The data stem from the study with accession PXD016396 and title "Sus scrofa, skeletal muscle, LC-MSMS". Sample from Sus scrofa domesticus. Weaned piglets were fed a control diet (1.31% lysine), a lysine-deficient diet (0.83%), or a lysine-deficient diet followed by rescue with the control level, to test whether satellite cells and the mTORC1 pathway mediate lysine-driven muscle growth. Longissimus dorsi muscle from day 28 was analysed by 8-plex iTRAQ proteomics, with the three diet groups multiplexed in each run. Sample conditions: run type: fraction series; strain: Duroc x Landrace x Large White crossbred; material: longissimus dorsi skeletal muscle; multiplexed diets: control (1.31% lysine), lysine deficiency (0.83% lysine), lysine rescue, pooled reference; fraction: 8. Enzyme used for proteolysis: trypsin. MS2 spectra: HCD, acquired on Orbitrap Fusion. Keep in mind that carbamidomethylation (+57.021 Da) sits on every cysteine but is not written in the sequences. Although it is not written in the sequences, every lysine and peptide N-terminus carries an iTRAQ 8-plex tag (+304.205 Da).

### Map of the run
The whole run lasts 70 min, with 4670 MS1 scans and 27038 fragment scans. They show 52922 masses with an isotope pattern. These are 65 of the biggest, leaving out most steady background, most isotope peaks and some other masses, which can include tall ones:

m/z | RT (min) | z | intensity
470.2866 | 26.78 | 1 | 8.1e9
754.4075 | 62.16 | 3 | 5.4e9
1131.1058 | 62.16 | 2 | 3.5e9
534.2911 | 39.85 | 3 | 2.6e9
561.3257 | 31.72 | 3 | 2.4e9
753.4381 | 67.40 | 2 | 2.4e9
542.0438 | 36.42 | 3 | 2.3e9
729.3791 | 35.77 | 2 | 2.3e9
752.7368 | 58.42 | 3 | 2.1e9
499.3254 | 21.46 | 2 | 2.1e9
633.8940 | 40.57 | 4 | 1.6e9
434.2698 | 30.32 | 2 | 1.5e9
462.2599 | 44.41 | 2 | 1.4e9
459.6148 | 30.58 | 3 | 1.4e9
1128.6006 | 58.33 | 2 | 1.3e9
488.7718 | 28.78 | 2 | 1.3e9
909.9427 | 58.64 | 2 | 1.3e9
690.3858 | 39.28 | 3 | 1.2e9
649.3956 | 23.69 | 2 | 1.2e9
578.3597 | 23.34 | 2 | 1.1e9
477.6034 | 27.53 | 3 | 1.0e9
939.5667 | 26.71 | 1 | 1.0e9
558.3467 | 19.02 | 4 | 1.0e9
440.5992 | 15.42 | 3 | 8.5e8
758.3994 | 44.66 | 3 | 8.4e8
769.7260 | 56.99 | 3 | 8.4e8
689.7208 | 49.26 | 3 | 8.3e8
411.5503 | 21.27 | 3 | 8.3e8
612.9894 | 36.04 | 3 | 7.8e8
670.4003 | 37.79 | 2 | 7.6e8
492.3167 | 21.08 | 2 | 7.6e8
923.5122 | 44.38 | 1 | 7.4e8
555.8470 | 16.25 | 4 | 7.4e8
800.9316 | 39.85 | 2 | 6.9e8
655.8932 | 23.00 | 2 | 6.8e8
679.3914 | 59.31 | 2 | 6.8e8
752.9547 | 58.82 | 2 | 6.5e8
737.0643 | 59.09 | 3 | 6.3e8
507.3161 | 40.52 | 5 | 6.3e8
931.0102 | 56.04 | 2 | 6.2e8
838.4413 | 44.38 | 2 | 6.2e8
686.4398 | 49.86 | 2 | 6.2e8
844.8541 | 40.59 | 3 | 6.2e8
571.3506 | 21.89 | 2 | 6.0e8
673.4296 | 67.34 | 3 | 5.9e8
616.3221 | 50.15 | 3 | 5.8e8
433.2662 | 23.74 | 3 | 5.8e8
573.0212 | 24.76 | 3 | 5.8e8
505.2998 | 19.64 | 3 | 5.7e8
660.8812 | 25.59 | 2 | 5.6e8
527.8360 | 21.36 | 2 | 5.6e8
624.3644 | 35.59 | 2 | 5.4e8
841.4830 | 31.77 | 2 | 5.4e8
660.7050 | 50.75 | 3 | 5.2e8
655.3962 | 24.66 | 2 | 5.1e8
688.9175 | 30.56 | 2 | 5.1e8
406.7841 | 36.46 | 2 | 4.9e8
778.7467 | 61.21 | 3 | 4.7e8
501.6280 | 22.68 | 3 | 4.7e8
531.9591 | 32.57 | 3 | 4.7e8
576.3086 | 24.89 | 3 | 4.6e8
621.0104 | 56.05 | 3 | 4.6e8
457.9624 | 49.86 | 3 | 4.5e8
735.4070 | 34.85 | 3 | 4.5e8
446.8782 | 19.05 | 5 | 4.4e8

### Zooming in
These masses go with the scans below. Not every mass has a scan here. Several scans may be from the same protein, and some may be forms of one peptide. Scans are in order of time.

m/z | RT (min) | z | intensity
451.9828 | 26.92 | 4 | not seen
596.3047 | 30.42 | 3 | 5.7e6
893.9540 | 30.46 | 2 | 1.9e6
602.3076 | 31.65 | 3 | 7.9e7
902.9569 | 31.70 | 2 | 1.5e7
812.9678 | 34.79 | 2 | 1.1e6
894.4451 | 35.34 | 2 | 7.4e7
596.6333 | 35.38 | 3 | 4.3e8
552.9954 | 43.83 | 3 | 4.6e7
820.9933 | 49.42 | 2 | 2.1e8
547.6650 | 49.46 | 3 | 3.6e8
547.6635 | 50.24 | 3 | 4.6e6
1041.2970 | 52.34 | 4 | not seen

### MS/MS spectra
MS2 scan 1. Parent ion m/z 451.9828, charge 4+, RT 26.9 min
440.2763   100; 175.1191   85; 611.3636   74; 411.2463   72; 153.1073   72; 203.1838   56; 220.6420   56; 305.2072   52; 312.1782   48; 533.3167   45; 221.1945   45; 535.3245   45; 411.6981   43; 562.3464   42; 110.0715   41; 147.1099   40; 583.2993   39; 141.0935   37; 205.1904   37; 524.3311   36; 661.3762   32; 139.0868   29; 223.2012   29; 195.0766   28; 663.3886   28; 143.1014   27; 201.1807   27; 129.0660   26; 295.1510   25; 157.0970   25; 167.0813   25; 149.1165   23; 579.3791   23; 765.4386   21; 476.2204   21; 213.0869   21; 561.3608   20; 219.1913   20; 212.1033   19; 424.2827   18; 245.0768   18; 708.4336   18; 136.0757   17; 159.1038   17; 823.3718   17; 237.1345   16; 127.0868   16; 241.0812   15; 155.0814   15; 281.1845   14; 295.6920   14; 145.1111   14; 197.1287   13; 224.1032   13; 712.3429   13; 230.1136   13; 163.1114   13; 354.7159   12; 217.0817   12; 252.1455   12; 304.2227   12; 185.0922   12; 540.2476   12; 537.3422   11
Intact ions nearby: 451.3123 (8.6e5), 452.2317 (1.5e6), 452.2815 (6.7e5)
Best candidate: QEYDEAGPSIVHR
Conf.: confident
From: Actin, alpha skeletal muscle (ACTA1, P68137)
What each peak is:
440.2763   100 (unassigned); 175.1191   85 (y1); 611.3636   74 (y5); 411.2463   72 (y3); 153.1073   72 (unassigned); 203.1838   56 (unassigned); 220.6420   56 (unassigned); 305.2072   52 (unassigned); 312.1782   48 (y2); 533.3167   45 (unassigned); 221.1945   45 (unassigned); 535.3245   45 (unassigned); 411.6981   43 (unassigned); 562.3464   42 (unassigned); 110.0715   41 (H immonium); 147.1099   40 (unassigned); 583.2993   39 (unassigned); 141.0935   37 (unassigned); 205.1904   37 (unassigned); 524.3311   36 (y4); 661.3762   32 (unassigned); 139.0868   29 (unassigned); 223.2012   29 (unassigned); 195.0766   28 (unassigned); 663.3886   28 (unassigned); 143.1014   27 (unassigned); 201.1807   27 (unassigned); 129.0660   26 (unassigned); 295.1510   25 (y2-NH3); 157.0970   25 (unassigned); 167.0813   25 (unassigned); 149.1165   23 (unassigned); 579.3791   23 (unassigned); 765.4386   21 (y7); 476.2204   21 (unassigned); 213.0869   21 (unassigned); 561.3608   20 (unassigned); 219.1913   20 (unassigned); 212.1033   19 (unassigned); 424.2827   18 (unassigned); 245.0768   18 (unassigned); 708.4336   18 (unassigned); 136.0757   17 (Y immonium); 159.1038   17 (unassigned); 823.3718   17 (b4-NH3); 237.1345   16 (unassigned); 127.0868   16 (unassigned); 241.0812   15 (unassigned); 155.0814   15 (unassigned); 281.1845   14 (unassigned); 295.6920   14 (unassigned); 145.1111   14 (unassigned); 197.1287   13 (unassigned); 224.1032   13 (unassigned); 712.3429   13 (unassigned); 230.1136   13 (unassigned); 163.1114   13 (unassigned); 354.7159   12 (y6++); 217.0817   12 (unassigned); 252.1455   12 (unassigned); 304.2227   12 (unassigned); 185.0922   12 (unassigned); 540.2476   12 (unassigned); 537.3422   11 (unassigned)

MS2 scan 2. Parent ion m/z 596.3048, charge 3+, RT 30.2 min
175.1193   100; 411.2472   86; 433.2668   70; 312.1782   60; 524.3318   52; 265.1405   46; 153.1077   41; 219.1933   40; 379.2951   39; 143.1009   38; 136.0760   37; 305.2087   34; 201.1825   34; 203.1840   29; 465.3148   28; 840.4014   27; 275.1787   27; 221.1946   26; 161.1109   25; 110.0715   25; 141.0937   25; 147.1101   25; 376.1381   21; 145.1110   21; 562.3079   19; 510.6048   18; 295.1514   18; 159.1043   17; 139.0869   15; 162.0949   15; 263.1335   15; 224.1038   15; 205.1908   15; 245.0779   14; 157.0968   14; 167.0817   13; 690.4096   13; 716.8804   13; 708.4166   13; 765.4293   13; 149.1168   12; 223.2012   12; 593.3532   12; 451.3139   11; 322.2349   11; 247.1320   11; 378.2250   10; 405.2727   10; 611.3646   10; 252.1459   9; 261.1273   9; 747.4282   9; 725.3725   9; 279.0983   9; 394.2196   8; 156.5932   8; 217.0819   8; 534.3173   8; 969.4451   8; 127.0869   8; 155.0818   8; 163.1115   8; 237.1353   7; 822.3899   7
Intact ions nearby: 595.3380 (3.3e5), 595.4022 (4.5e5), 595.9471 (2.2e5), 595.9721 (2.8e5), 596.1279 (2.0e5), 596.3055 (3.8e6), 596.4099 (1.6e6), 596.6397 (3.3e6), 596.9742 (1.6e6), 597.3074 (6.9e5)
Best candidate: no peptide assigned

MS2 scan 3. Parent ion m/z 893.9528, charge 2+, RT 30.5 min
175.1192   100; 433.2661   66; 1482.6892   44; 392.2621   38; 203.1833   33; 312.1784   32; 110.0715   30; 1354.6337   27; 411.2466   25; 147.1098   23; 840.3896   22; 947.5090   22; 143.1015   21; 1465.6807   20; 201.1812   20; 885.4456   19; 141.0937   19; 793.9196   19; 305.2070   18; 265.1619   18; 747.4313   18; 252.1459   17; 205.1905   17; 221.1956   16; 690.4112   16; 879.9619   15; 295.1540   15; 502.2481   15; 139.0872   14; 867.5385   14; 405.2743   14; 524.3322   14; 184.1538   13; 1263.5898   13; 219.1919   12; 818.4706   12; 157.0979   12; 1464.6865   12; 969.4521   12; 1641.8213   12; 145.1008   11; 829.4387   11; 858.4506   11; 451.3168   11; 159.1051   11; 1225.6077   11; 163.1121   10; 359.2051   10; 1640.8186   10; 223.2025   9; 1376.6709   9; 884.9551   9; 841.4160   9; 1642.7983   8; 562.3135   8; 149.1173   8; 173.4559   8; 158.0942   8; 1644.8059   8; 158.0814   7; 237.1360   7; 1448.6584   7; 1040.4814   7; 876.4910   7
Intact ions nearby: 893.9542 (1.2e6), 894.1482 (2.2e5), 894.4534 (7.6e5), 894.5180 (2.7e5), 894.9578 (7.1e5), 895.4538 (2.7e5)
Compared with scan 1, the neutral mass is about 18.01 Da lighter. Recurring here: that scan's y1, y2, y3 and y4. Shifted by that mass: that scan's y7 to 747.43.
Best candidate: QEYDEAGPS(-h2o)IVHR
Conf.: fairly confident
From: Actin, alpha skeletal muscle (ACTA1, P68137)
What each peak is:
175.1192   100 (y1); 433.2661   66 (b1); 1482.6892   44 (unassigned); 392.2621   38 (unassigned); 203.1833   33 (unassigned); 312.1784   32 (y2); 110.0715   30 (H immonium); 1354.6337   27 (y12); 411.2466   25 (y3); 147.1098   23 (unassigned); 840.3896   22 (b4); 947.5090   22 (y9); 143.1015   21 (unassigned); 1465.6807   20 (unassigned); 201.1812   20 (unassigned); 885.4456   19 (precursor-NH3++); 141.0937   19 (unassigned); 793.9196   19 (unassigned); 305.2070   18 (unassigned); 265.1619   18 (unassigned); 747.4313   18 (y7); 252.1459   17 (unassigned); 205.1905   17 (unassigned); 221.1956   16 (unassigned); 690.4112   16 (y6); 879.9619   15 (unassigned); 295.1540   15 (y2-NH3); 502.2481   15 (unassigned); 139.0872   14 (unassigned); 867.5385   14 (unassigned); 405.2743   14 (a1); 524.3322   14 (y4); 184.1538   13 (unassigned); 1263.5898   13 (b9); 219.1919   12 (unassigned); 818.4706   12 (y8); 157.0979   12 (unassigned); 1464.6865   12 (unassigned); 969.4521   12 (b5); 1641.8213   12 (unassigned); 145.1008   11 (unassigned); 829.4387   11 (unassigned); 858.4506   11 (unassigned); 451.3168   11 (unassigned); 159.1051   11 (unassigned); 1225.6077   11 (y11); 163.1121   10 (unassigned); 359.2051   10 (unassigned); 1640.8186   10 (unassigned); 223.2025   9 (unassigned); 1376.6709   9 (b10); 884.9551   9 (precursor-H2O++); 841.4160   9 (unassigned); 1642.7983   8 (unassigned); 562.3135   8 (b2); 149.1173   8 (unassigned); 173.4559   8 (unassigned); 158.0942   8 (y1-NH3); 1644.8059   8 (unassigned); 158.0814   7 (unassigned); 237.1360   7 (int. VH); 1448.6584   7 (unassigned); 1040.4814   7 (b6); 876.4910   7 (unassigned)

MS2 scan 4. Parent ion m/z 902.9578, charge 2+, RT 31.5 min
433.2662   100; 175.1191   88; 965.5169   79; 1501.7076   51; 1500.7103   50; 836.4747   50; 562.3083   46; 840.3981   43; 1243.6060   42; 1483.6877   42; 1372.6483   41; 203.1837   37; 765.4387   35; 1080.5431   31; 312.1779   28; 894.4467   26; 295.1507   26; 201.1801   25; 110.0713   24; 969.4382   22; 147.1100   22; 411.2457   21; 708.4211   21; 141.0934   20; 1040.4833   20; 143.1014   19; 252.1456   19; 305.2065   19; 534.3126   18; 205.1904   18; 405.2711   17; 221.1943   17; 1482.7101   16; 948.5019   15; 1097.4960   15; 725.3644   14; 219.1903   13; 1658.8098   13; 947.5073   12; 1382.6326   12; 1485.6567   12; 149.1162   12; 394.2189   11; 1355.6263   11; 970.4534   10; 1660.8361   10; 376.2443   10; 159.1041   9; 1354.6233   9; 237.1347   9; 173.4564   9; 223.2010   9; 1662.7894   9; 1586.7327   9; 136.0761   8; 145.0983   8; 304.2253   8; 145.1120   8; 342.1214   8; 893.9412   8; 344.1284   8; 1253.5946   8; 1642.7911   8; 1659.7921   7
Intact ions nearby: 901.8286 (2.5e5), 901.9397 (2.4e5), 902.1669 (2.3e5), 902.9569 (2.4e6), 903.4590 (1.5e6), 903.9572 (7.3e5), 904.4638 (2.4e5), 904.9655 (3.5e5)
Same neutral mass as scan 1, in a different charge state, but 5 min later. Recurring here: that scan's y1, y2, y3 and y7.
Best candidate: QEYDEAGPSIVHR
Conf.: confident
From: Actin, alpha skeletal muscle (ACTA1, P68137)
What each peak is:
433.2662   100 (b1); 175.1191   88 (y1); 965.5169   79 (y9); 1501.7076   51 (unassigned); 1500.7103   50 (unassigned); 836.4747   50 (y8); 562.3083   46 (b2); 840.3981   43 (b4); 1243.6060   42 (y11); 1483.6877   42 (unassigned); 1372.6483   41 (y12); 203.1837   37 (unassigned); 765.4387   35 (y7); 1080.5431   31 (y10); 312.1779   28 (y2); 894.4467   26 (precursor-NH3++); 295.1507   26 (y2-NH3); 201.1801   25 (unassigned); 110.0713   24 (H immonium); 969.4382   22 (b5); 147.1100   22 (unassigned); 411.2457   21 (y3); 708.4211   21 (y6); 141.0934   20 (unassigned); 1040.4833   20 (b6); 143.1014   19 (unassigned); 252.1456   19 (unassigned); 305.2065   19 (unassigned); 534.3126   18 (a2); 205.1904   18 (unassigned); 405.2711   17 (a1); 221.1943   17 (unassigned); 1482.7101   16 (unassigned); 948.5019   15 (unassigned); 1097.4960   15 (b7); 725.3644   14 (unassigned); 219.1903   13 (unassigned); 1658.8098   13 (unassigned); 947.5073   12 (y9-H2O); 1382.6326   12 (unassigned); 1485.6567   12 (unassigned); 149.1162   12 (unassigned); 394.2189   11 (y3-NH3); 1355.6263   11 (y12-NH3); 970.4534   10 (unassigned); 1660.8361   10 (unassigned); 376.2443   10 (unassigned); 159.1041   9 (unassigned); 1354.6233   9 (y12-H2O); 237.1347   9 (int. VH); 173.4564   9 (unassigned); 223.2010   9 (unassigned); 1662.7894   9 (unassigned); 1586.7327   9 (unassigned); 136.0761   8 (Y immonium); 145.0983   8 (unassigned); 304.2253   8 (unassigned); 145.1120   8 (unassigned); 342.1214   8 (unassigned); 893.9412   8 (unassigned); 344.1284   8 (unassigned); 1253.5946   8 (unassigned); 1642.7911   8 (unassigned); 1659.7921   7 (unassigned)

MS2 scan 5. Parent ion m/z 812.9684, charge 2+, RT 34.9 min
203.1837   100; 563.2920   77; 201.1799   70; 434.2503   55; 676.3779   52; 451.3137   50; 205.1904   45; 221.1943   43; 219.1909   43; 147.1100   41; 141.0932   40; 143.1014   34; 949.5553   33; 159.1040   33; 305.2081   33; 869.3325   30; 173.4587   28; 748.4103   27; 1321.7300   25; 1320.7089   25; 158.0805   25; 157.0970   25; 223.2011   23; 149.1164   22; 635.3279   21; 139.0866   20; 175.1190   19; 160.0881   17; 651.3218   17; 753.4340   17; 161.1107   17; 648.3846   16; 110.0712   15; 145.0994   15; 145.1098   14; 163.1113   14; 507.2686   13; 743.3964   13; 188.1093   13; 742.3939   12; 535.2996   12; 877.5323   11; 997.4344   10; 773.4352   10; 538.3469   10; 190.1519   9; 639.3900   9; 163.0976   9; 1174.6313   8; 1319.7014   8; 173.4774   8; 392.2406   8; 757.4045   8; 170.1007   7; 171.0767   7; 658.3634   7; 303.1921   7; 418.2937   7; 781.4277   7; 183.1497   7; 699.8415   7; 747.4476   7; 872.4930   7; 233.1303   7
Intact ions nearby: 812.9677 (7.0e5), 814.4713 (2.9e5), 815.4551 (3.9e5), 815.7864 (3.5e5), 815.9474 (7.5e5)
Best candidate: EELPVNTSK
Conf.: confident
From: Metadherin (A0A8D0T7B9)
What each peak is:
203.1837   100 (unassigned); 563.2920   77 (b2); 201.1799   70 (unassigned); 434.2503   55 (b1); 676.3779   52 (b3); 451.3137   50 (y1); 205.1904   45 (unassigned); 221.1943   43 (unassigned); 219.1909   43 (unassigned); 147.1100   41 (unassigned); 141.0932   40 (unassigned); 143.1014   34 (unassigned); 949.5553   33 (y6); 159.1040   33 (unassigned); 305.2081   33 (intact tag); 869.3325   30 (unassigned); 173.4587   28 (unassigned); 748.4103   27 (unassigned); 1321.7300   25 (unassigned); 1320.7089   25 (unassigned); 158.0805   25 (unassigned); 157.0970   25 (unassigned); 223.2011   23 (unassigned); 149.1164   22 (unassigned); 635.3279   21 (unassigned); 139.0866   20 (unassigned); 175.1190   19 (unassigned); 160.0881   17 (unassigned); 651.3218   17 (unassigned); 753.4340   17 (y4); 161.1107   17 (unassigned); 648.3846   16 (a3); 110.0712   15 (unassigned); 145.0994   15 (unassigned); 145.1098   14 (unassigned); 163.1113   14 (unassigned); 507.2686   13 (unassigned); 743.3964   13 (unassigned); 188.1093   13 (unassigned); 742.3939   12 (unassigned); 535.2996   12 (a2); 877.5323   11 (unassigned); 997.4344   10 (unassigned); 773.4352   10 (b4); 538.3469   10 (y2); 190.1519   9 (unassigned); 639.3900   9 (y3); 163.0976   9 (unassigned); 1174.6313   8 (b8); 1319.7014   8 (unassigned); 173.4774   8 (unassigned); 392.2406   8 (unassigned); 757.4045   8 (unassigned); 170.1007   7 (unassigned); 171.0767   7 (unassigned); 658.3634   7 (b3-H2O); 303.1921   7 (unassigned); 418.2937   7 (unassigned); 781.4277   7 (unassigned); 183.1497   7 (unassigned); 699.8415   7 (unassigned); 747.4476   7 (unassigned); 872.4930   7 (b5); 233.1303   7 (unassigned)

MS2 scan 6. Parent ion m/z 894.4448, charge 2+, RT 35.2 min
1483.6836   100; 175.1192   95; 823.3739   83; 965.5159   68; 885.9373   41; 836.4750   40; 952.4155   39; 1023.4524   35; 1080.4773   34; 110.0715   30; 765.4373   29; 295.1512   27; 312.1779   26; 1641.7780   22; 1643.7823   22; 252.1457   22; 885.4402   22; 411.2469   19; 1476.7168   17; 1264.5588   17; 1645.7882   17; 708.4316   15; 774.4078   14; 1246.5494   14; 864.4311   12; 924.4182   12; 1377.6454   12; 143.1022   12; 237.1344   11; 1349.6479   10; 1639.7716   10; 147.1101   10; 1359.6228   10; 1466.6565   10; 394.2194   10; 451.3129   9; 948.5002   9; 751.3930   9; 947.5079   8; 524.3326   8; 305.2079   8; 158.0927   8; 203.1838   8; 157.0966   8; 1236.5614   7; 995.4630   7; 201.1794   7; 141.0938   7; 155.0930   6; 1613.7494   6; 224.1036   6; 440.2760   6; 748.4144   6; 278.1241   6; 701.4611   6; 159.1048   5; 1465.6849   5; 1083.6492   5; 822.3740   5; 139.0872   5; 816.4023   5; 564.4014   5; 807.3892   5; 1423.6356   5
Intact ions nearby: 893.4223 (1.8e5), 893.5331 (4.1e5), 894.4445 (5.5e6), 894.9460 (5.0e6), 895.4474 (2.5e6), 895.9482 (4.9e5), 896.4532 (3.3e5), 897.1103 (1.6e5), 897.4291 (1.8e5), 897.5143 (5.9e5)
Against scan 4, the neutral mass is about 17.03 Da lighter. Recurring here: that scan's y1, y2, y3, y7, y8 and y9. Shifted by that mass: scan 4's b4 to 823.37, b5 to 952.42, b6 to 1023.45, b7 to 1080.48.
Best candidate: Q(-nh3)EYDEAGPSIVHR
Conf.: leaning
From: Actin, alpha skeletal muscle (ACTA1, P68137), if the peptide is right
What each peak is:
1483.6836   100 (unassigned); 175.1192   95 (y1); 823.3739   83 (b4); 965.5159   68 (y9); 885.9373   41 (precursor-NH3++); 836.4750   40 (y8); 952.4155   39 (b5); 1023.4524   35 (b6); 1080.4773   34 (b7); 110.0715   30 (H immonium); 765.4373   29 (y7); 295.1512   27 (y2-NH3); 312.1779   26 (y2); 1641.7780   22 (unassigned); 1643.7823   22 (unassigned); 252.1457   22 (unassigned); 885.4402   22 (precursor-H2O++); 411.2469   19 (y3); 1476.7168   17 (b11); 1264.5588   17 (b9); 1645.7882   17 (unassigned); 708.4316   15 (unassigned); 774.4078   14 (unassigned); 1246.5494   14 (b9-H2O); 864.4311   12 (unassigned); 924.4182   12 (a5); 1377.6454   12 (b10); 143.1022   12 (unassigned); 237.1344   11 (int. VH); 1349.6479   10 (a10); 1639.7716   10 (unassigned); 147.1101   10 (unassigned); 1359.6228   10 (b10-H2O); 1466.6565   10 (unassigned); 394.2194   10 (y3-NH3); 451.3129   9 (unassigned); 948.5002   9 (y9-NH3); 751.3930   9 (unassigned); 947.5079   8 (y9-H2O); 524.3326   8 (y4); 305.2079   8 (unassigned); 158.0927   8 (y1-NH3); 203.1838   8 (unassigned); 157.0966   8 (unassigned); 1236.5614   7 (a9); 995.4630   7 (a6); 201.1794   7 (unassigned); 141.0938   7 (unassigned); 155.0930   6 (unassigned); 1613.7494   6 (b12); 224.1036   6 (unassigned); 440.2760   6 (unassigned); 748.4144   6 (y7-NH3); 278.1241   6 (unassigned); 701.4611   6 (unassigned); 159.1048   5 (unassigned); 1465.6849   5 (unassigned); 1083.6492   5 (unassigned); 822.3740   5 (unassigned); 139.0872   5 (unassigned); 816.4023   5 (unassigned); 564.4014   5 (unassigned); 807.3892   5 (b12++); 1423.6356   5 (unassigned)

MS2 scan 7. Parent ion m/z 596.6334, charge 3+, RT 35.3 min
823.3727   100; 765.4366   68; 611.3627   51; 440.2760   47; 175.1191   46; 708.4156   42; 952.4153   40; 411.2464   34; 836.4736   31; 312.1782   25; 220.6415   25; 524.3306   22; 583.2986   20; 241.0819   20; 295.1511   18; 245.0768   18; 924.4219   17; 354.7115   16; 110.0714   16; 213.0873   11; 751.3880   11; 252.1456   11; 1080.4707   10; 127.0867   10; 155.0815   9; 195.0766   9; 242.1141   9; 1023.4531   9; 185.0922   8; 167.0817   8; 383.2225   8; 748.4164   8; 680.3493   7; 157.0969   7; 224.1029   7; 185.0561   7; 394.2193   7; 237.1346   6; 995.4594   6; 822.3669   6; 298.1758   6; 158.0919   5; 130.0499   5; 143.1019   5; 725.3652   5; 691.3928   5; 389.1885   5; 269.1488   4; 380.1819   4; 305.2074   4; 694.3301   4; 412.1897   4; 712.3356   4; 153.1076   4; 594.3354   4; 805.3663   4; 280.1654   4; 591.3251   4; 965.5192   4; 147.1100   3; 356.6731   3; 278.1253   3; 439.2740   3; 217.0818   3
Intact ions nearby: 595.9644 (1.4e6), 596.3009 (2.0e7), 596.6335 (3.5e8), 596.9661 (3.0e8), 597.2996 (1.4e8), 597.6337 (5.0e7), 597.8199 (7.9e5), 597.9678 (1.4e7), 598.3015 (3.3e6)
Compared with scan 4, this peptide measures about 17.02 Da lighter. Shared peaks include scan 4's y1, y2, y3, y6, y7, y8 and y9. Moved by the same mass: that scan's b4 to 823.37, b5 to 952.42, b6 to 1023.45, b7 to 1080.47.
Best candidate: Q(-nh3)EYDEAGPSIVHR
Conf.: leaning
From: Actin, alpha skeletal muscle (ACTA1, P68137), if the peptide is right
What each peak is:
823.3727   100 (b4); 765.4366   68 (y7); 611.3627   51 (y5); 440.2760   47 (unassigned); 175.1191   46 (y1); 708.4156   42 (y6); 952.4153   40 (b5); 411.2464   34 (y3); 836.4736   31 (y8); 312.1782   25 (y2); 220.6415   25 (unassigned); 524.3306   22 (y4); 583.2986   20 (unassigned); 241.0819   20 (unassigned); 295.1511   18 (y2-NH3); 245.0768   18 (int. DE); 924.4219   17 (a5); 354.7115   16 (y6++); 110.0714   16 (H immonium); 213.0873   11 (unassigned); 751.3880   11 (unassigned); 252.1456   11 (unassigned); 1080.4707   10 (b7); 127.0867   10 (int. GP-CO); 155.0815   9 (int. GP); 195.0766   9 (unassigned); 242.1141   9 (int. GPS); 1023.4531   9 (b6); 185.0922   8 (int. PS); 167.0817   8 (int. PS-H2O); 383.2225   8 (y7++); 748.4164   8 (y7-NH3); 680.3493   7 (a3); 157.0969   7 (int. PS-CO); 224.1029   7 (int. GPS-H2O); 185.0561   7 (unassigned); 394.2193   7 (y3-NH3); 237.1346   6 (int. VH); 995.4594   6 (a6); 822.3669   6 (unassigned); 298.1758   6 (int. PSI); 158.0919   5 (y1-NH3); 130.0499   5 (unassigned); 143.1019   5 (unassigned); 725.3652   5 (unassigned); 691.3928   5 (y6-NH3); 389.1885   5 (unassigned); 269.1488   4 (unassigned); 380.1819   4 (unassigned); 305.2074   4 (unassigned); 694.3301   4 (unassigned); 412.1897   4 (unassigned); 712.3356   4 (unassigned); 153.1076   4 (unassigned); 594.3354   4 (y5-NH3); 805.3663   4 (b4-H2O); 280.1654   4 (int. PSI-H2O); 591.3251   4 (unassigned); 965.5192   4 (y9); 147.1100   3 (unassigned); 356.6731   3 (unassigned); 278.1253   3 (unassigned); 439.2740   3 (unassigned); 217.0818   3 (int. DE-CO)

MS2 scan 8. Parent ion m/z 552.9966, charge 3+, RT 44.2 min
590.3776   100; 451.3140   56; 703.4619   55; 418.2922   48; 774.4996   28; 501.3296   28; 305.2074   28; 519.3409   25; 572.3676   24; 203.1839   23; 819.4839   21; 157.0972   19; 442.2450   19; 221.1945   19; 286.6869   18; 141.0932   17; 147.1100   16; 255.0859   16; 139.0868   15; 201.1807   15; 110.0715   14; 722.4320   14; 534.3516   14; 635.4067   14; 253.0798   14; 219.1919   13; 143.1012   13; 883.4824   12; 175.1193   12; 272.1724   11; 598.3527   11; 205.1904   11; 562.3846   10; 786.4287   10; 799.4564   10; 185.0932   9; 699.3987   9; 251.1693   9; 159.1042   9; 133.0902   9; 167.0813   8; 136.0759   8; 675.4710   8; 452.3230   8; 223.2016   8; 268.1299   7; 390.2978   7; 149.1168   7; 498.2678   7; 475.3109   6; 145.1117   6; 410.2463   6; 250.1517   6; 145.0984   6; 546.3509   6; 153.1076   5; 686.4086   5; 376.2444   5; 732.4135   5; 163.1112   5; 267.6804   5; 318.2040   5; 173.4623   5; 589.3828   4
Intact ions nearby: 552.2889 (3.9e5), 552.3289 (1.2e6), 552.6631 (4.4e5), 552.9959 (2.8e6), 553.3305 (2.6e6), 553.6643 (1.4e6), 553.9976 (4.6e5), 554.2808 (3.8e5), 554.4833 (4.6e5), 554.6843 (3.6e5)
Best candidate: ITALAPSTM(ox)K
Conf.: leaning
Could also be: LTALAPSTM(ox)K (doubtful)
The sequence fits with Ile and with Leu.
From: Actin, alpha skeletal muscle (ACTA1, P68137) (or a close relative)
What each peak is (first sequence):
590.3776   100 (b3); 451.3140   56 (y1); 703.4619   55 (b4); 418.2922   48 (b1); 774.4996   28 (b5); 501.3296   28 (b2-H2O); 305.2074   28 (unassigned); 519.3409   25 (b2); 572.3676   24 (b3-H2O); 203.1839   23 (unassigned); 819.4839   21 (y5-CH4SO); 157.0972   19 (int. PS-CO); 442.2450   19 (y5++); 221.1945   19 (unassigned); 286.6869   18 (unassigned); 141.0932   17 (unassigned); 147.1100   16 (unassigned); 255.0859   16 (unassigned); 139.0868   15 (unassigned); 201.1807   15 (unassigned); 110.0715   14 (unassigned); 722.4320   14 (y4-CH4SO); 534.3516   14 (y2-CH4SO); 635.4067   14 (unassigned); 253.0798   14 (unassigned); 219.1919   13 (unassigned); 143.1012   13 (unassigned); 883.4824   12 (y5); 175.1193   12 (unassigned); 272.1724   11 (unassigned); 598.3527   11 (y2); 205.1904   11 (unassigned); 562.3846   10 (a3); 786.4287   10 (y4); 799.4564   10 (unassigned); 185.0932   9 (int. PS); 699.3987   9 (y3); 251.1693   9 (unassigned); 159.1042   9 (unassigned); 133.0902   9 (unassigned); 167.0813   8 (int. PS-H2O); 136.0759   8 (unassigned); 675.4710   8 (a4); 452.3230   8 (unassigned); 223.2016   8 (unassigned); 268.1299   7 (unassigned); 390.2978   7 (a1); 149.1168   7 (unassigned); 498.2678   7 (unassigned); 475.3109   6 (unassigned); 145.1117   6 (unassigned); 410.2463   6 (y5-CH4SO++); 250.1517   6 (unassigned); 145.0984   6 (unassigned); 546.3509   6 (unassigned); 153.1076   5 (unassigned); 686.4086   5 (unassigned); 376.2444   5 (unassigned); 732.4135   5 (unassigned); 163.1112   5 (unassigned); 267.6804   5 (unassigned); 318.2040   5 (unassigned); 173.4623   5 (unassigned); 589.3828   4 (unassigned)

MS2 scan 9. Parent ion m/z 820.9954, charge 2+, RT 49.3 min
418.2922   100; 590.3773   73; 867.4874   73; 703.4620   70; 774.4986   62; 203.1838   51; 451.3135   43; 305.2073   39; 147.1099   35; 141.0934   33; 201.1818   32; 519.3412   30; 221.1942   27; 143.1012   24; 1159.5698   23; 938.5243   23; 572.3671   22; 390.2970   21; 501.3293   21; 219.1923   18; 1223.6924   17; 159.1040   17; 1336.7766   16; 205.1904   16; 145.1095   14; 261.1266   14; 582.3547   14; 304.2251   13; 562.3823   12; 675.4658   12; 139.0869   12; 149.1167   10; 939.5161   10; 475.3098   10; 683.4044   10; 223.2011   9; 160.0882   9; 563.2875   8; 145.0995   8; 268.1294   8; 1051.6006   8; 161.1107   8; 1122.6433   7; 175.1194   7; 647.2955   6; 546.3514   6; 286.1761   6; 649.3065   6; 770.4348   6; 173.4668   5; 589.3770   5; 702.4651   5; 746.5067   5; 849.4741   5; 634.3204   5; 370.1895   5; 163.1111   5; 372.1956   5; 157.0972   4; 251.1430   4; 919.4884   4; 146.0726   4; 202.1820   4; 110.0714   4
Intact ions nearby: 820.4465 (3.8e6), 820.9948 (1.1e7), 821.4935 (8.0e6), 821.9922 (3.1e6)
Best candidate: ITALAPSTMK
Conf.: leaning
Could also be: LTALAPSTMK (doubtful)
The sequence fits with Ile and with Leu.
From: Actin, alpha skeletal muscle (ACTA1, P68137) (or a close relative)
What each peak is (first sequence):
418.2922   100 (b1); 590.3773   73 (b3); 867.4874   73 (y5); 703.4620   70 (b4); 774.4986   62 (b5); 203.1838   51 (unassigned); 451.3135   43 (y1); 305.2073   39 (unassigned); 147.1099   35 (unassigned); 141.0934   33 (unassigned); 201.1818   32 (unassigned); 519.3412   30 (b2); 221.1942   27 (unassigned); 143.1012   24 (unassigned); 1159.5698   23 (unassigned); 938.5243   23 (y6); 572.3671   22 (b3-H2O); 390.2970   21 (a1); 501.3293   21 (b2-H2O); 219.1923   18 (unassigned); 1223.6924   17 (y9); 159.1040   17 (unassigned); 1336.7766   16 (unassigned); 205.1904   16 (unassigned); 145.1095   14 (unassigned); 261.1266   14 (unassigned); 582.3547   14 (y2); 304.2251   13 (unassigned); 562.3823   12 (a3); 675.4658   12 (a4); 139.0869   12 (unassigned); 149.1167   10 (unassigned); 939.5161   10 (unassigned); 475.3098   10 (unassigned); 683.4044   10 (y3); 223.2011   9 (unassigned); 160.0882   9 (unassigned); 563.2875   8 (unassigned); 145.0995   8 (unassigned); 268.1294   8 (unassigned); 1051.6006   8 (y7); 161.1107   8 (unassigned); 1122.6433   7 (y8); 175.1194   7 (unassigned); 647.2955   6 (unassigned); 546.3514   6 (unassigned); 286.1761   6 (int. TAL); 649.3065   6 (unassigned); 770.4348   6 (y4); 173.4668   5 (unassigned); 589.3770   5 (unassigned); 702.4651   5 (unassigned); 746.5067   5 (a5); 849.4741   5 (y5-H2O); 634.3204   5 (unassigned); 370.1895   5 (unassigned); 163.1111   5 (unassigned); 372.1956   5 (unassigned); 157.0972   4 (unassigned); 251.1430   4 (unassigned); 919.4884   4 (unassigned); 146.0726   4 (unassigned); 202.1820   4 (unassigned); 110.0714   4 (unassigned)

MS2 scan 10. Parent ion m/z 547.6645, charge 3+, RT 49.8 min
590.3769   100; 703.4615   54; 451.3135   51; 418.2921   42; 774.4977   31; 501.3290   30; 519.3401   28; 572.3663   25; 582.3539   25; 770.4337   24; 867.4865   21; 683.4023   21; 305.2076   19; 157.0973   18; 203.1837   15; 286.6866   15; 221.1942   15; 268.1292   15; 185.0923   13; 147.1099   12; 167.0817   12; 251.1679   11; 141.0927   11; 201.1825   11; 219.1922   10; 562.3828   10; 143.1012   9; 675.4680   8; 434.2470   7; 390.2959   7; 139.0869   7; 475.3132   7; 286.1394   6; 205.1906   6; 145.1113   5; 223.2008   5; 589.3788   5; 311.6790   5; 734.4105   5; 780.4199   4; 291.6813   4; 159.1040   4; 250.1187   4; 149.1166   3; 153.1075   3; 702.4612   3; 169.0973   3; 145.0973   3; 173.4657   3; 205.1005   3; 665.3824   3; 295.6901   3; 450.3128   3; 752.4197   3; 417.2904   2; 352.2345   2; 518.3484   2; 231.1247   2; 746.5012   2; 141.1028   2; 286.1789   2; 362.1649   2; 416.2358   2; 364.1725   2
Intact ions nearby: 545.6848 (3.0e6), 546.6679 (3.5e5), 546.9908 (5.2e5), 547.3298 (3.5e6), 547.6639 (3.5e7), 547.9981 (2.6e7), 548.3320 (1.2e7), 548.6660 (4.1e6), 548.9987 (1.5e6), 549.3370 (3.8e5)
Best candidate: ITALAPSTMK
Conf.: leaning
Could also be: LTALAPSTMK (doubtful)
The sequence fits with Ile and with Leu.
From: Actin, alpha skeletal muscle (ACTA1, P68137) (or a close relative)
What each peak is (first sequence):
590.3769   100 (b3); 703.4615   54 (b4); 451.3135   51 (y1); 418.2921   42 (b1); 774.4977   31 (b5); 501.3290   30 (b2-H2O); 519.3401   28 (b2); 572.3663   25 (b3-H2O); 582.3539   25 (y2); 770.4337   24 (y4); 867.4865   21 (y5); 683.4023   21 (y3); 305.2076   19 (unassigned); 157.0973   18 (int. PS-CO); 203.1837   15 (unassigned); 286.6866   15 (unassigned); 221.1942   15 (unassigned); 268.1292   15 (int. PST-H2O); 185.0923   13 (int. PS); 147.1099   12 (unassigned); 167.0817   12 (int. PS-H2O); 251.1679   11 (unassigned); 141.0927   11 (unassigned); 201.1825   11 (unassigned); 219.1922   10 (unassigned); 562.3828   10 (a3); 143.1012   9 (unassigned); 675.4680   8 (a4); 434.2470   7 (y5++); 390.2959   7 (a1); 139.0869   7 (unassigned); 475.3132   7 (unassigned); 286.1394   6 (int. PST); 205.1906   6 (unassigned); 145.1113   5 (unassigned); 223.2008   5 (unassigned); 589.3788   5 (unassigned); 311.6790   5 (unassigned); 734.4105   5 (unassigned); 780.4199   4 (unassigned); 291.6813   4 (y2++); 159.1040   4 (unassigned); 250.1187   4 (unassigned); 149.1166   3 (unassigned); 153.1075   3 (unassigned); 702.4612   3 (unassigned); 169.0973   3 (int. AP); 145.0973   3 (unassigned); 173.4657   3 (unassigned); 205.1005   3 (unassigned); 665.3824   3 (unassigned); 295.6901   3 (unassigned); 450.3128   3 (unassigned); 752.4197   3 (y4-H2O); 417.2904   2 (unassigned); 352.2345   2 (unassigned); 518.3484   2 (unassigned); 231.1247   2 (unassigned); 746.5012   2 (a5); 141.1028   2 (int. AP-CO); 286.1789   2 (unassigned); 362.1649   2 (unassigned); 416.2358   2 (unassigned); 364.1725   2 (unassigned)

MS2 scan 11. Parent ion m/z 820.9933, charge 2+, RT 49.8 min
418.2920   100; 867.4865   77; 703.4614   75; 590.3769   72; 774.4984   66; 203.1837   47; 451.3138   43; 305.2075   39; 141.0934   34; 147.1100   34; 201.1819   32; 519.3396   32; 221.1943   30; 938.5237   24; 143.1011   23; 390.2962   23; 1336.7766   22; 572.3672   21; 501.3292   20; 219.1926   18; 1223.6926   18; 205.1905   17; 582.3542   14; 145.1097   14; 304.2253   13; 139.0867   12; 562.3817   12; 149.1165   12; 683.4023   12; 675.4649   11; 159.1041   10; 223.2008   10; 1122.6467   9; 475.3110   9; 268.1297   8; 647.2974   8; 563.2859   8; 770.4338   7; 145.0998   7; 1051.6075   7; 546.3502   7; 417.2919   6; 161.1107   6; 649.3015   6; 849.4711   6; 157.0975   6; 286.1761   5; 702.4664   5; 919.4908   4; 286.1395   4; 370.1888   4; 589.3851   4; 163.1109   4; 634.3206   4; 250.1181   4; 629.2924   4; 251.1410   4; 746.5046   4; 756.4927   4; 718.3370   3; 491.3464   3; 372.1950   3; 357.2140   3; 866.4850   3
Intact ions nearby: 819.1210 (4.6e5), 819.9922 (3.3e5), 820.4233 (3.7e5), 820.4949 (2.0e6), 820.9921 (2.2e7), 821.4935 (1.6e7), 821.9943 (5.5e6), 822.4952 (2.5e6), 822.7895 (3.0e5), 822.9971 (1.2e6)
Best candidate: ITALAPSTMK
Conf.: leaning
Could also be: LTALAPSTMK (doubtful)
The sequence fits with Ile and with Leu.
From: Actin, alpha skeletal muscle (ACTA1, P68137) (or a close relative)
What each peak is (first sequence):
418.2920   100 (b1); 867.4865   77 (y5); 703.4614   75 (b4); 590.3769   72 (b3); 774.4984   66 (b5); 203.1837   47 (unassigned); 451.3138   43 (y1); 305.2075   39 (unassigned); 141.0934   34 (unassigned); 147.1100   34 (unassigned); 201.1819   32 (unassigned); 519.3396   32 (b2); 221.1943   30 (unassigned); 938.5237   24 (y6); 143.1011   23 (unassigned); 390.2962   23 (a1); 1336.7766   22 (unassigned); 572.3672   21 (b3-H2O); 501.3292   20 (b2-H2O); 219.1926   18 (unassigned); 1223.6926   18 (y9); 205.1905   17 (unassigned); 582.3542   14 (y2); 145.1097   14 (unassigned); 304.2253   13 (unassigned); 139.0867   12 (unassigned); 562.3817   12 (a3); 149.1165   12 (unassigned); 683.4023   12 (y3); 675.4649   11 (a4); 159.1041   10 (unassigned); 223.2008   10 (unassigned); 1122.6467   9 (y8); 475.3110   9 (unassigned); 268.1297   8 (int. PST-H2O); 647.2974   8 (unassigned); 563.2859   8 (unassigned); 770.4338   7 (y4); 145.0998   7 (unassigned); 1051.6075   7 (y7); 546.3502   7 (unassigned); 417.2919   6 (unassigned); 161.1107   6 (unassigned); 649.3015   6 (unassigned); 849.4711   6 (y5-H2O); 157.0975   6 (unassigned); 286.1761   5 (int. TAL); 702.4664   5 (unassigned); 919.4908   4 (unassigned); 286.1395   4 (int. PST); 370.1888   4 (unassigned); 589.3851   4 (unassigned); 163.1109   4 (unassigned); 634.3206   4 (unassigned); 250.1181   4 (unassigned); 629.2924   4 (unassigned); 251.1410   4 (unassigned); 746.5046   4 (a5); 756.4927   4 (b5-H2O); 718.3370   3 (unassigned); 491.3464   3 (a2); 372.1950   3 (unassigned); 357.2140   3 (int. TALA); 866.4850   3 (unassigned)

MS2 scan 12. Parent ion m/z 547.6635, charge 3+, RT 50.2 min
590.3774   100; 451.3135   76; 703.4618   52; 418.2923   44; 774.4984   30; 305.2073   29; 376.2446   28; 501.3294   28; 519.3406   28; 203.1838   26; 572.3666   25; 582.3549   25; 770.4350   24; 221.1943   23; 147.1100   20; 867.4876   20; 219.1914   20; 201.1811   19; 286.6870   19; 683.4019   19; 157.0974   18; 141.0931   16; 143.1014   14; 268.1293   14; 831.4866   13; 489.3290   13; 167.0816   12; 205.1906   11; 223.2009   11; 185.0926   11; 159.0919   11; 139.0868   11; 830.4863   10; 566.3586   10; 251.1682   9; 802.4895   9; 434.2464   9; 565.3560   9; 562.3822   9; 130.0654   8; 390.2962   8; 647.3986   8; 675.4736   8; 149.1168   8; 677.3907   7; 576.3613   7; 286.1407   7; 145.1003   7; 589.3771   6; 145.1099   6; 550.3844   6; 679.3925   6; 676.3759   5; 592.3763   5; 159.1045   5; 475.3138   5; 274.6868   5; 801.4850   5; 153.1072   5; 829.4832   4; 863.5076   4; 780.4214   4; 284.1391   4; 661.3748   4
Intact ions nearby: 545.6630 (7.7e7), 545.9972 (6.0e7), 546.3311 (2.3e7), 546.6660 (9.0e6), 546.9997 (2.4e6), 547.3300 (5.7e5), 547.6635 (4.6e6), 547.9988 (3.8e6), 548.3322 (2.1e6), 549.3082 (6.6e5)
Best candidate: ITALAPSTMK
Conf.: leaning
Could also be: LTALAPSTMK (doubtful)
The sequence fits with Ile and with Leu.
From: Actin, alpha skeletal muscle (ACTA1, P68137) (or a close relative)
What each peak is (first sequence):
590.3774   100 (b3); 451.3135   76 (y1); 703.4618   52 (b4); 418.2923   44 (b1); 774.4984   30 (b5); 305.2073   29 (unassigned); 376.2446   28 (unassigned); 501.3294   28 (b2-H2O); 519.3406   28 (b2); 203.1838   26 (unassigned); 572.3666   25 (b3-H2O); 582.3549   25 (y2); 770.4350   24 (y4); 221.1943   23 (unassigned); 147.1100   20 (unassigned); 867.4876   20 (y5); 219.1914   20 (unassigned); 201.1811   19 (unassigned); 286.6870   19 (unassigned); 683.4019   19 (y3); 157.0974   18 (int. PS-CO); 141.0931   16 (unassigned); 143.1014   14 (unassigned); 268.1293   14 (unassigned); 831.4866   13 (unassigned); 489.3290   13 (unassigned); 167.0816   12 (int. PS-H2O); 205.1906   11 (unassigned); 223.2009   11 (unassigned); 185.0926   11 (int. PS); 159.0919   11 (unassigned); 139.0868   11 (unassigned); 830.4863   10 (unassigned); 566.3586   10 (unassigned); 251.1682   9 (unassigned); 802.4895   9 (unassigned); 434.2464   9 (y5++); 565.3560   9 (unassigned); 562.3822   9 (a3); 130.0654   8 (unassigned); 390.2962   8 (a1); 647.3986   8 (unassigned); 675.4736   8 (unassigned); 149.1168   8 (unassigned); 677.3907   7 (unassigned); 576.3613   7 (unassigned); 286.1407   7 (unassigned); 145.1003   7 (unassigned); 589.3771   6 (unassigned); 145.1099   6 (unassigned); 550.3844   6 (unassigned); 679.3925   6 (unassigned); 676.3759   5 (unassigned); 592.3763   5 (unassigned); 159.1045   5 (unassigned); 475.3138   5 (unassigned); 274.6868   5 (unassigned); 801.4850   5 (unassigned); 153.1072   5 (unassigned); 829.4832   4 (unassigned); 863.5076   4 (unassigned); 780.4214   4 (unassigned); 284.1391   4 (unassigned); 661.3748   4 (unassigned)

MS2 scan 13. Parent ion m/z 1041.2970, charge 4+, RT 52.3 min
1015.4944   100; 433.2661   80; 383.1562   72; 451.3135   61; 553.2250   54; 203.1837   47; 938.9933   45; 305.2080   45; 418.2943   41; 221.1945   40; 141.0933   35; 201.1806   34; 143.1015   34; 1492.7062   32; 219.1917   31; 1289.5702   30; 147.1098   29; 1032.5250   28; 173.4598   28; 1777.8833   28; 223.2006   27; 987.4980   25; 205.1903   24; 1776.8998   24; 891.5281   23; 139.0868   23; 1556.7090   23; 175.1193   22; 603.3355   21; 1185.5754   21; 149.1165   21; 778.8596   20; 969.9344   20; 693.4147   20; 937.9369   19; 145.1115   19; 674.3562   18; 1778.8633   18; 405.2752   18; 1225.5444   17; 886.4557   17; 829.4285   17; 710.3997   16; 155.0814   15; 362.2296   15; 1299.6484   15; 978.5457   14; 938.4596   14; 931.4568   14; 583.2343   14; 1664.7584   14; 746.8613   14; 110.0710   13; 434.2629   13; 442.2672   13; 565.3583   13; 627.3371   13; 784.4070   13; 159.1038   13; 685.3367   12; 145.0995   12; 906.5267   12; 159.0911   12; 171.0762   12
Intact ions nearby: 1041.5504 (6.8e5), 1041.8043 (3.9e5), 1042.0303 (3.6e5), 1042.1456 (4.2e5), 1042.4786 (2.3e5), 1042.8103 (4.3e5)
Best candidate: HGQFTSSPTASEQLACKPPAFSFVSPTNQK
Conf.: tentative
From: Muscular LMNA interacting protein (MLIP, I3LDI0), if the peptide is right
What each peak is:
1015.4944   100 (unassigned); 433.2661   80 (unassigned); 383.1562   72 (unassigned); 451.3135   61 (y1); 553.2250   54 (unassigned); 203.1837   47 (unassigned); 938.9933   45 (unassigned); 305.2080   45 (intact tag); 418.2943   41 (unassigned); 221.1945   40 (unassigned); 141.0933   35 (unassigned); 201.1806   34 (unassigned); 143.1015   34 (unassigned); 1492.7062   32 (unassigned); 219.1917   31 (unassigned); 1289.5702   30 (unassigned); 147.1098   29 (unassigned); 1032.5250   28 (unassigned); 173.4598   28 (unassigned); 1777.8833   28 (unassigned); 223.2006   27 (unassigned); 987.4980   25 (unassigned); 205.1903   24 (unassigned); 1776.8998   24 (unassigned); 891.5281   23 (y5); 139.0868   23 (unassigned); 1556.7090   23 (unassigned); 175.1193   22 (unassigned); 603.3355   21 (unassigned); 1185.5754   21 (unassigned); 149.1165   21 (unassigned); 778.8596   20 (unassigned); 969.9344   20 (unassigned); 693.4147   20 (y3); 937.9369   19 (unassigned); 145.1115   19 (unassigned); 674.3562   18 (unassigned); 1778.8633   18 (unassigned); 405.2752   18 (unassigned); 1225.5444   17 (unassigned); 886.4557   17 (unassigned); 829.4285   17 (unassigned); 710.3997   16 (unassigned); 155.0814   15 (unassigned); 362.2296   15 (unassigned); 1299.6484   15 (unassigned); 978.5457   14 (y6); 938.4596   14 (unassigned); 931.4568   14 (unassigned); 583.2343   14 (unassigned); 1664.7584   14 (unassigned); 746.8613   14 (unassigned); 110.0710   13 (H immonium); 434.2629   13 (unassigned); 442.2672   13 (b1); 565.3583   13 (unassigned); 627.3371   13 (b3); 784.4070   13 (unassigned); 159.1038   13 (unassigned); 685.3367   12 (unassigned); 145.0995   12 (unassigned); 906.5267   12 (unassigned); 159.0911   12 (unassigned); 171.0762   12 (unassigned)

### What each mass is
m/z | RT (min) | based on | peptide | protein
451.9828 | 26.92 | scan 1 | QEYDEAGPSIVHR | ACTA1
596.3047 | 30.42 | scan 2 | no label | -
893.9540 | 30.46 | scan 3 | QEYDEAGPS(-h2o)IVHR | ACTA1
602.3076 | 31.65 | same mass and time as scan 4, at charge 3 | QEYDEAGPSIVHR | ACTA1
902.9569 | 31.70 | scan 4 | QEYDEAGPSIVHR | ACTA1
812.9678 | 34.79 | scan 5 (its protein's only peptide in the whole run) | EELPVNTSK | Metadherin (A0A8D0T7B9) (rests on one peptide)
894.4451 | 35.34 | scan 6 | Q(-nh3)EYDEAGPSIVHR (uncertain) | ACTA1, if the peptide is right
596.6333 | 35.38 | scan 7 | Q(-nh3)EYDEAGPSIVHR (uncertain) | ACTA1, if the peptide is right
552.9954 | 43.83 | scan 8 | ITALAPSTM(ox)K (I or L uncertain) | ACTA1 (or a close relative)
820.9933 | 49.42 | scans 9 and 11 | ITALAPSTMK (I or L uncertain) | ACTA1 (or a close relative)
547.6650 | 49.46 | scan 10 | ITALAPSTMK (I or L uncertain) | ACTA1 (or a close relative)
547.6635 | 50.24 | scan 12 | ITALAPSTMK (I or L uncertain) | ACTA1 (or a close relative)
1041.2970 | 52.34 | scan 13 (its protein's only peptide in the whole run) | HGQFTSSPTASEQLACKPPAFSFVSPTNQK (uncertain) | MLIP, if the peptide is right (rests on one peptide)

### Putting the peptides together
- Scans 1, 3, 4, 8, 9, 10, 11 and 12: 2 peptides of Actin, alpha skeletal muscle (ACTA1, P68137). These scans cover residues 319-328 and 362-374 of its 377 residues. 1 of the peptides could also come from a close relative. Scans 6 and 7 may belong here too.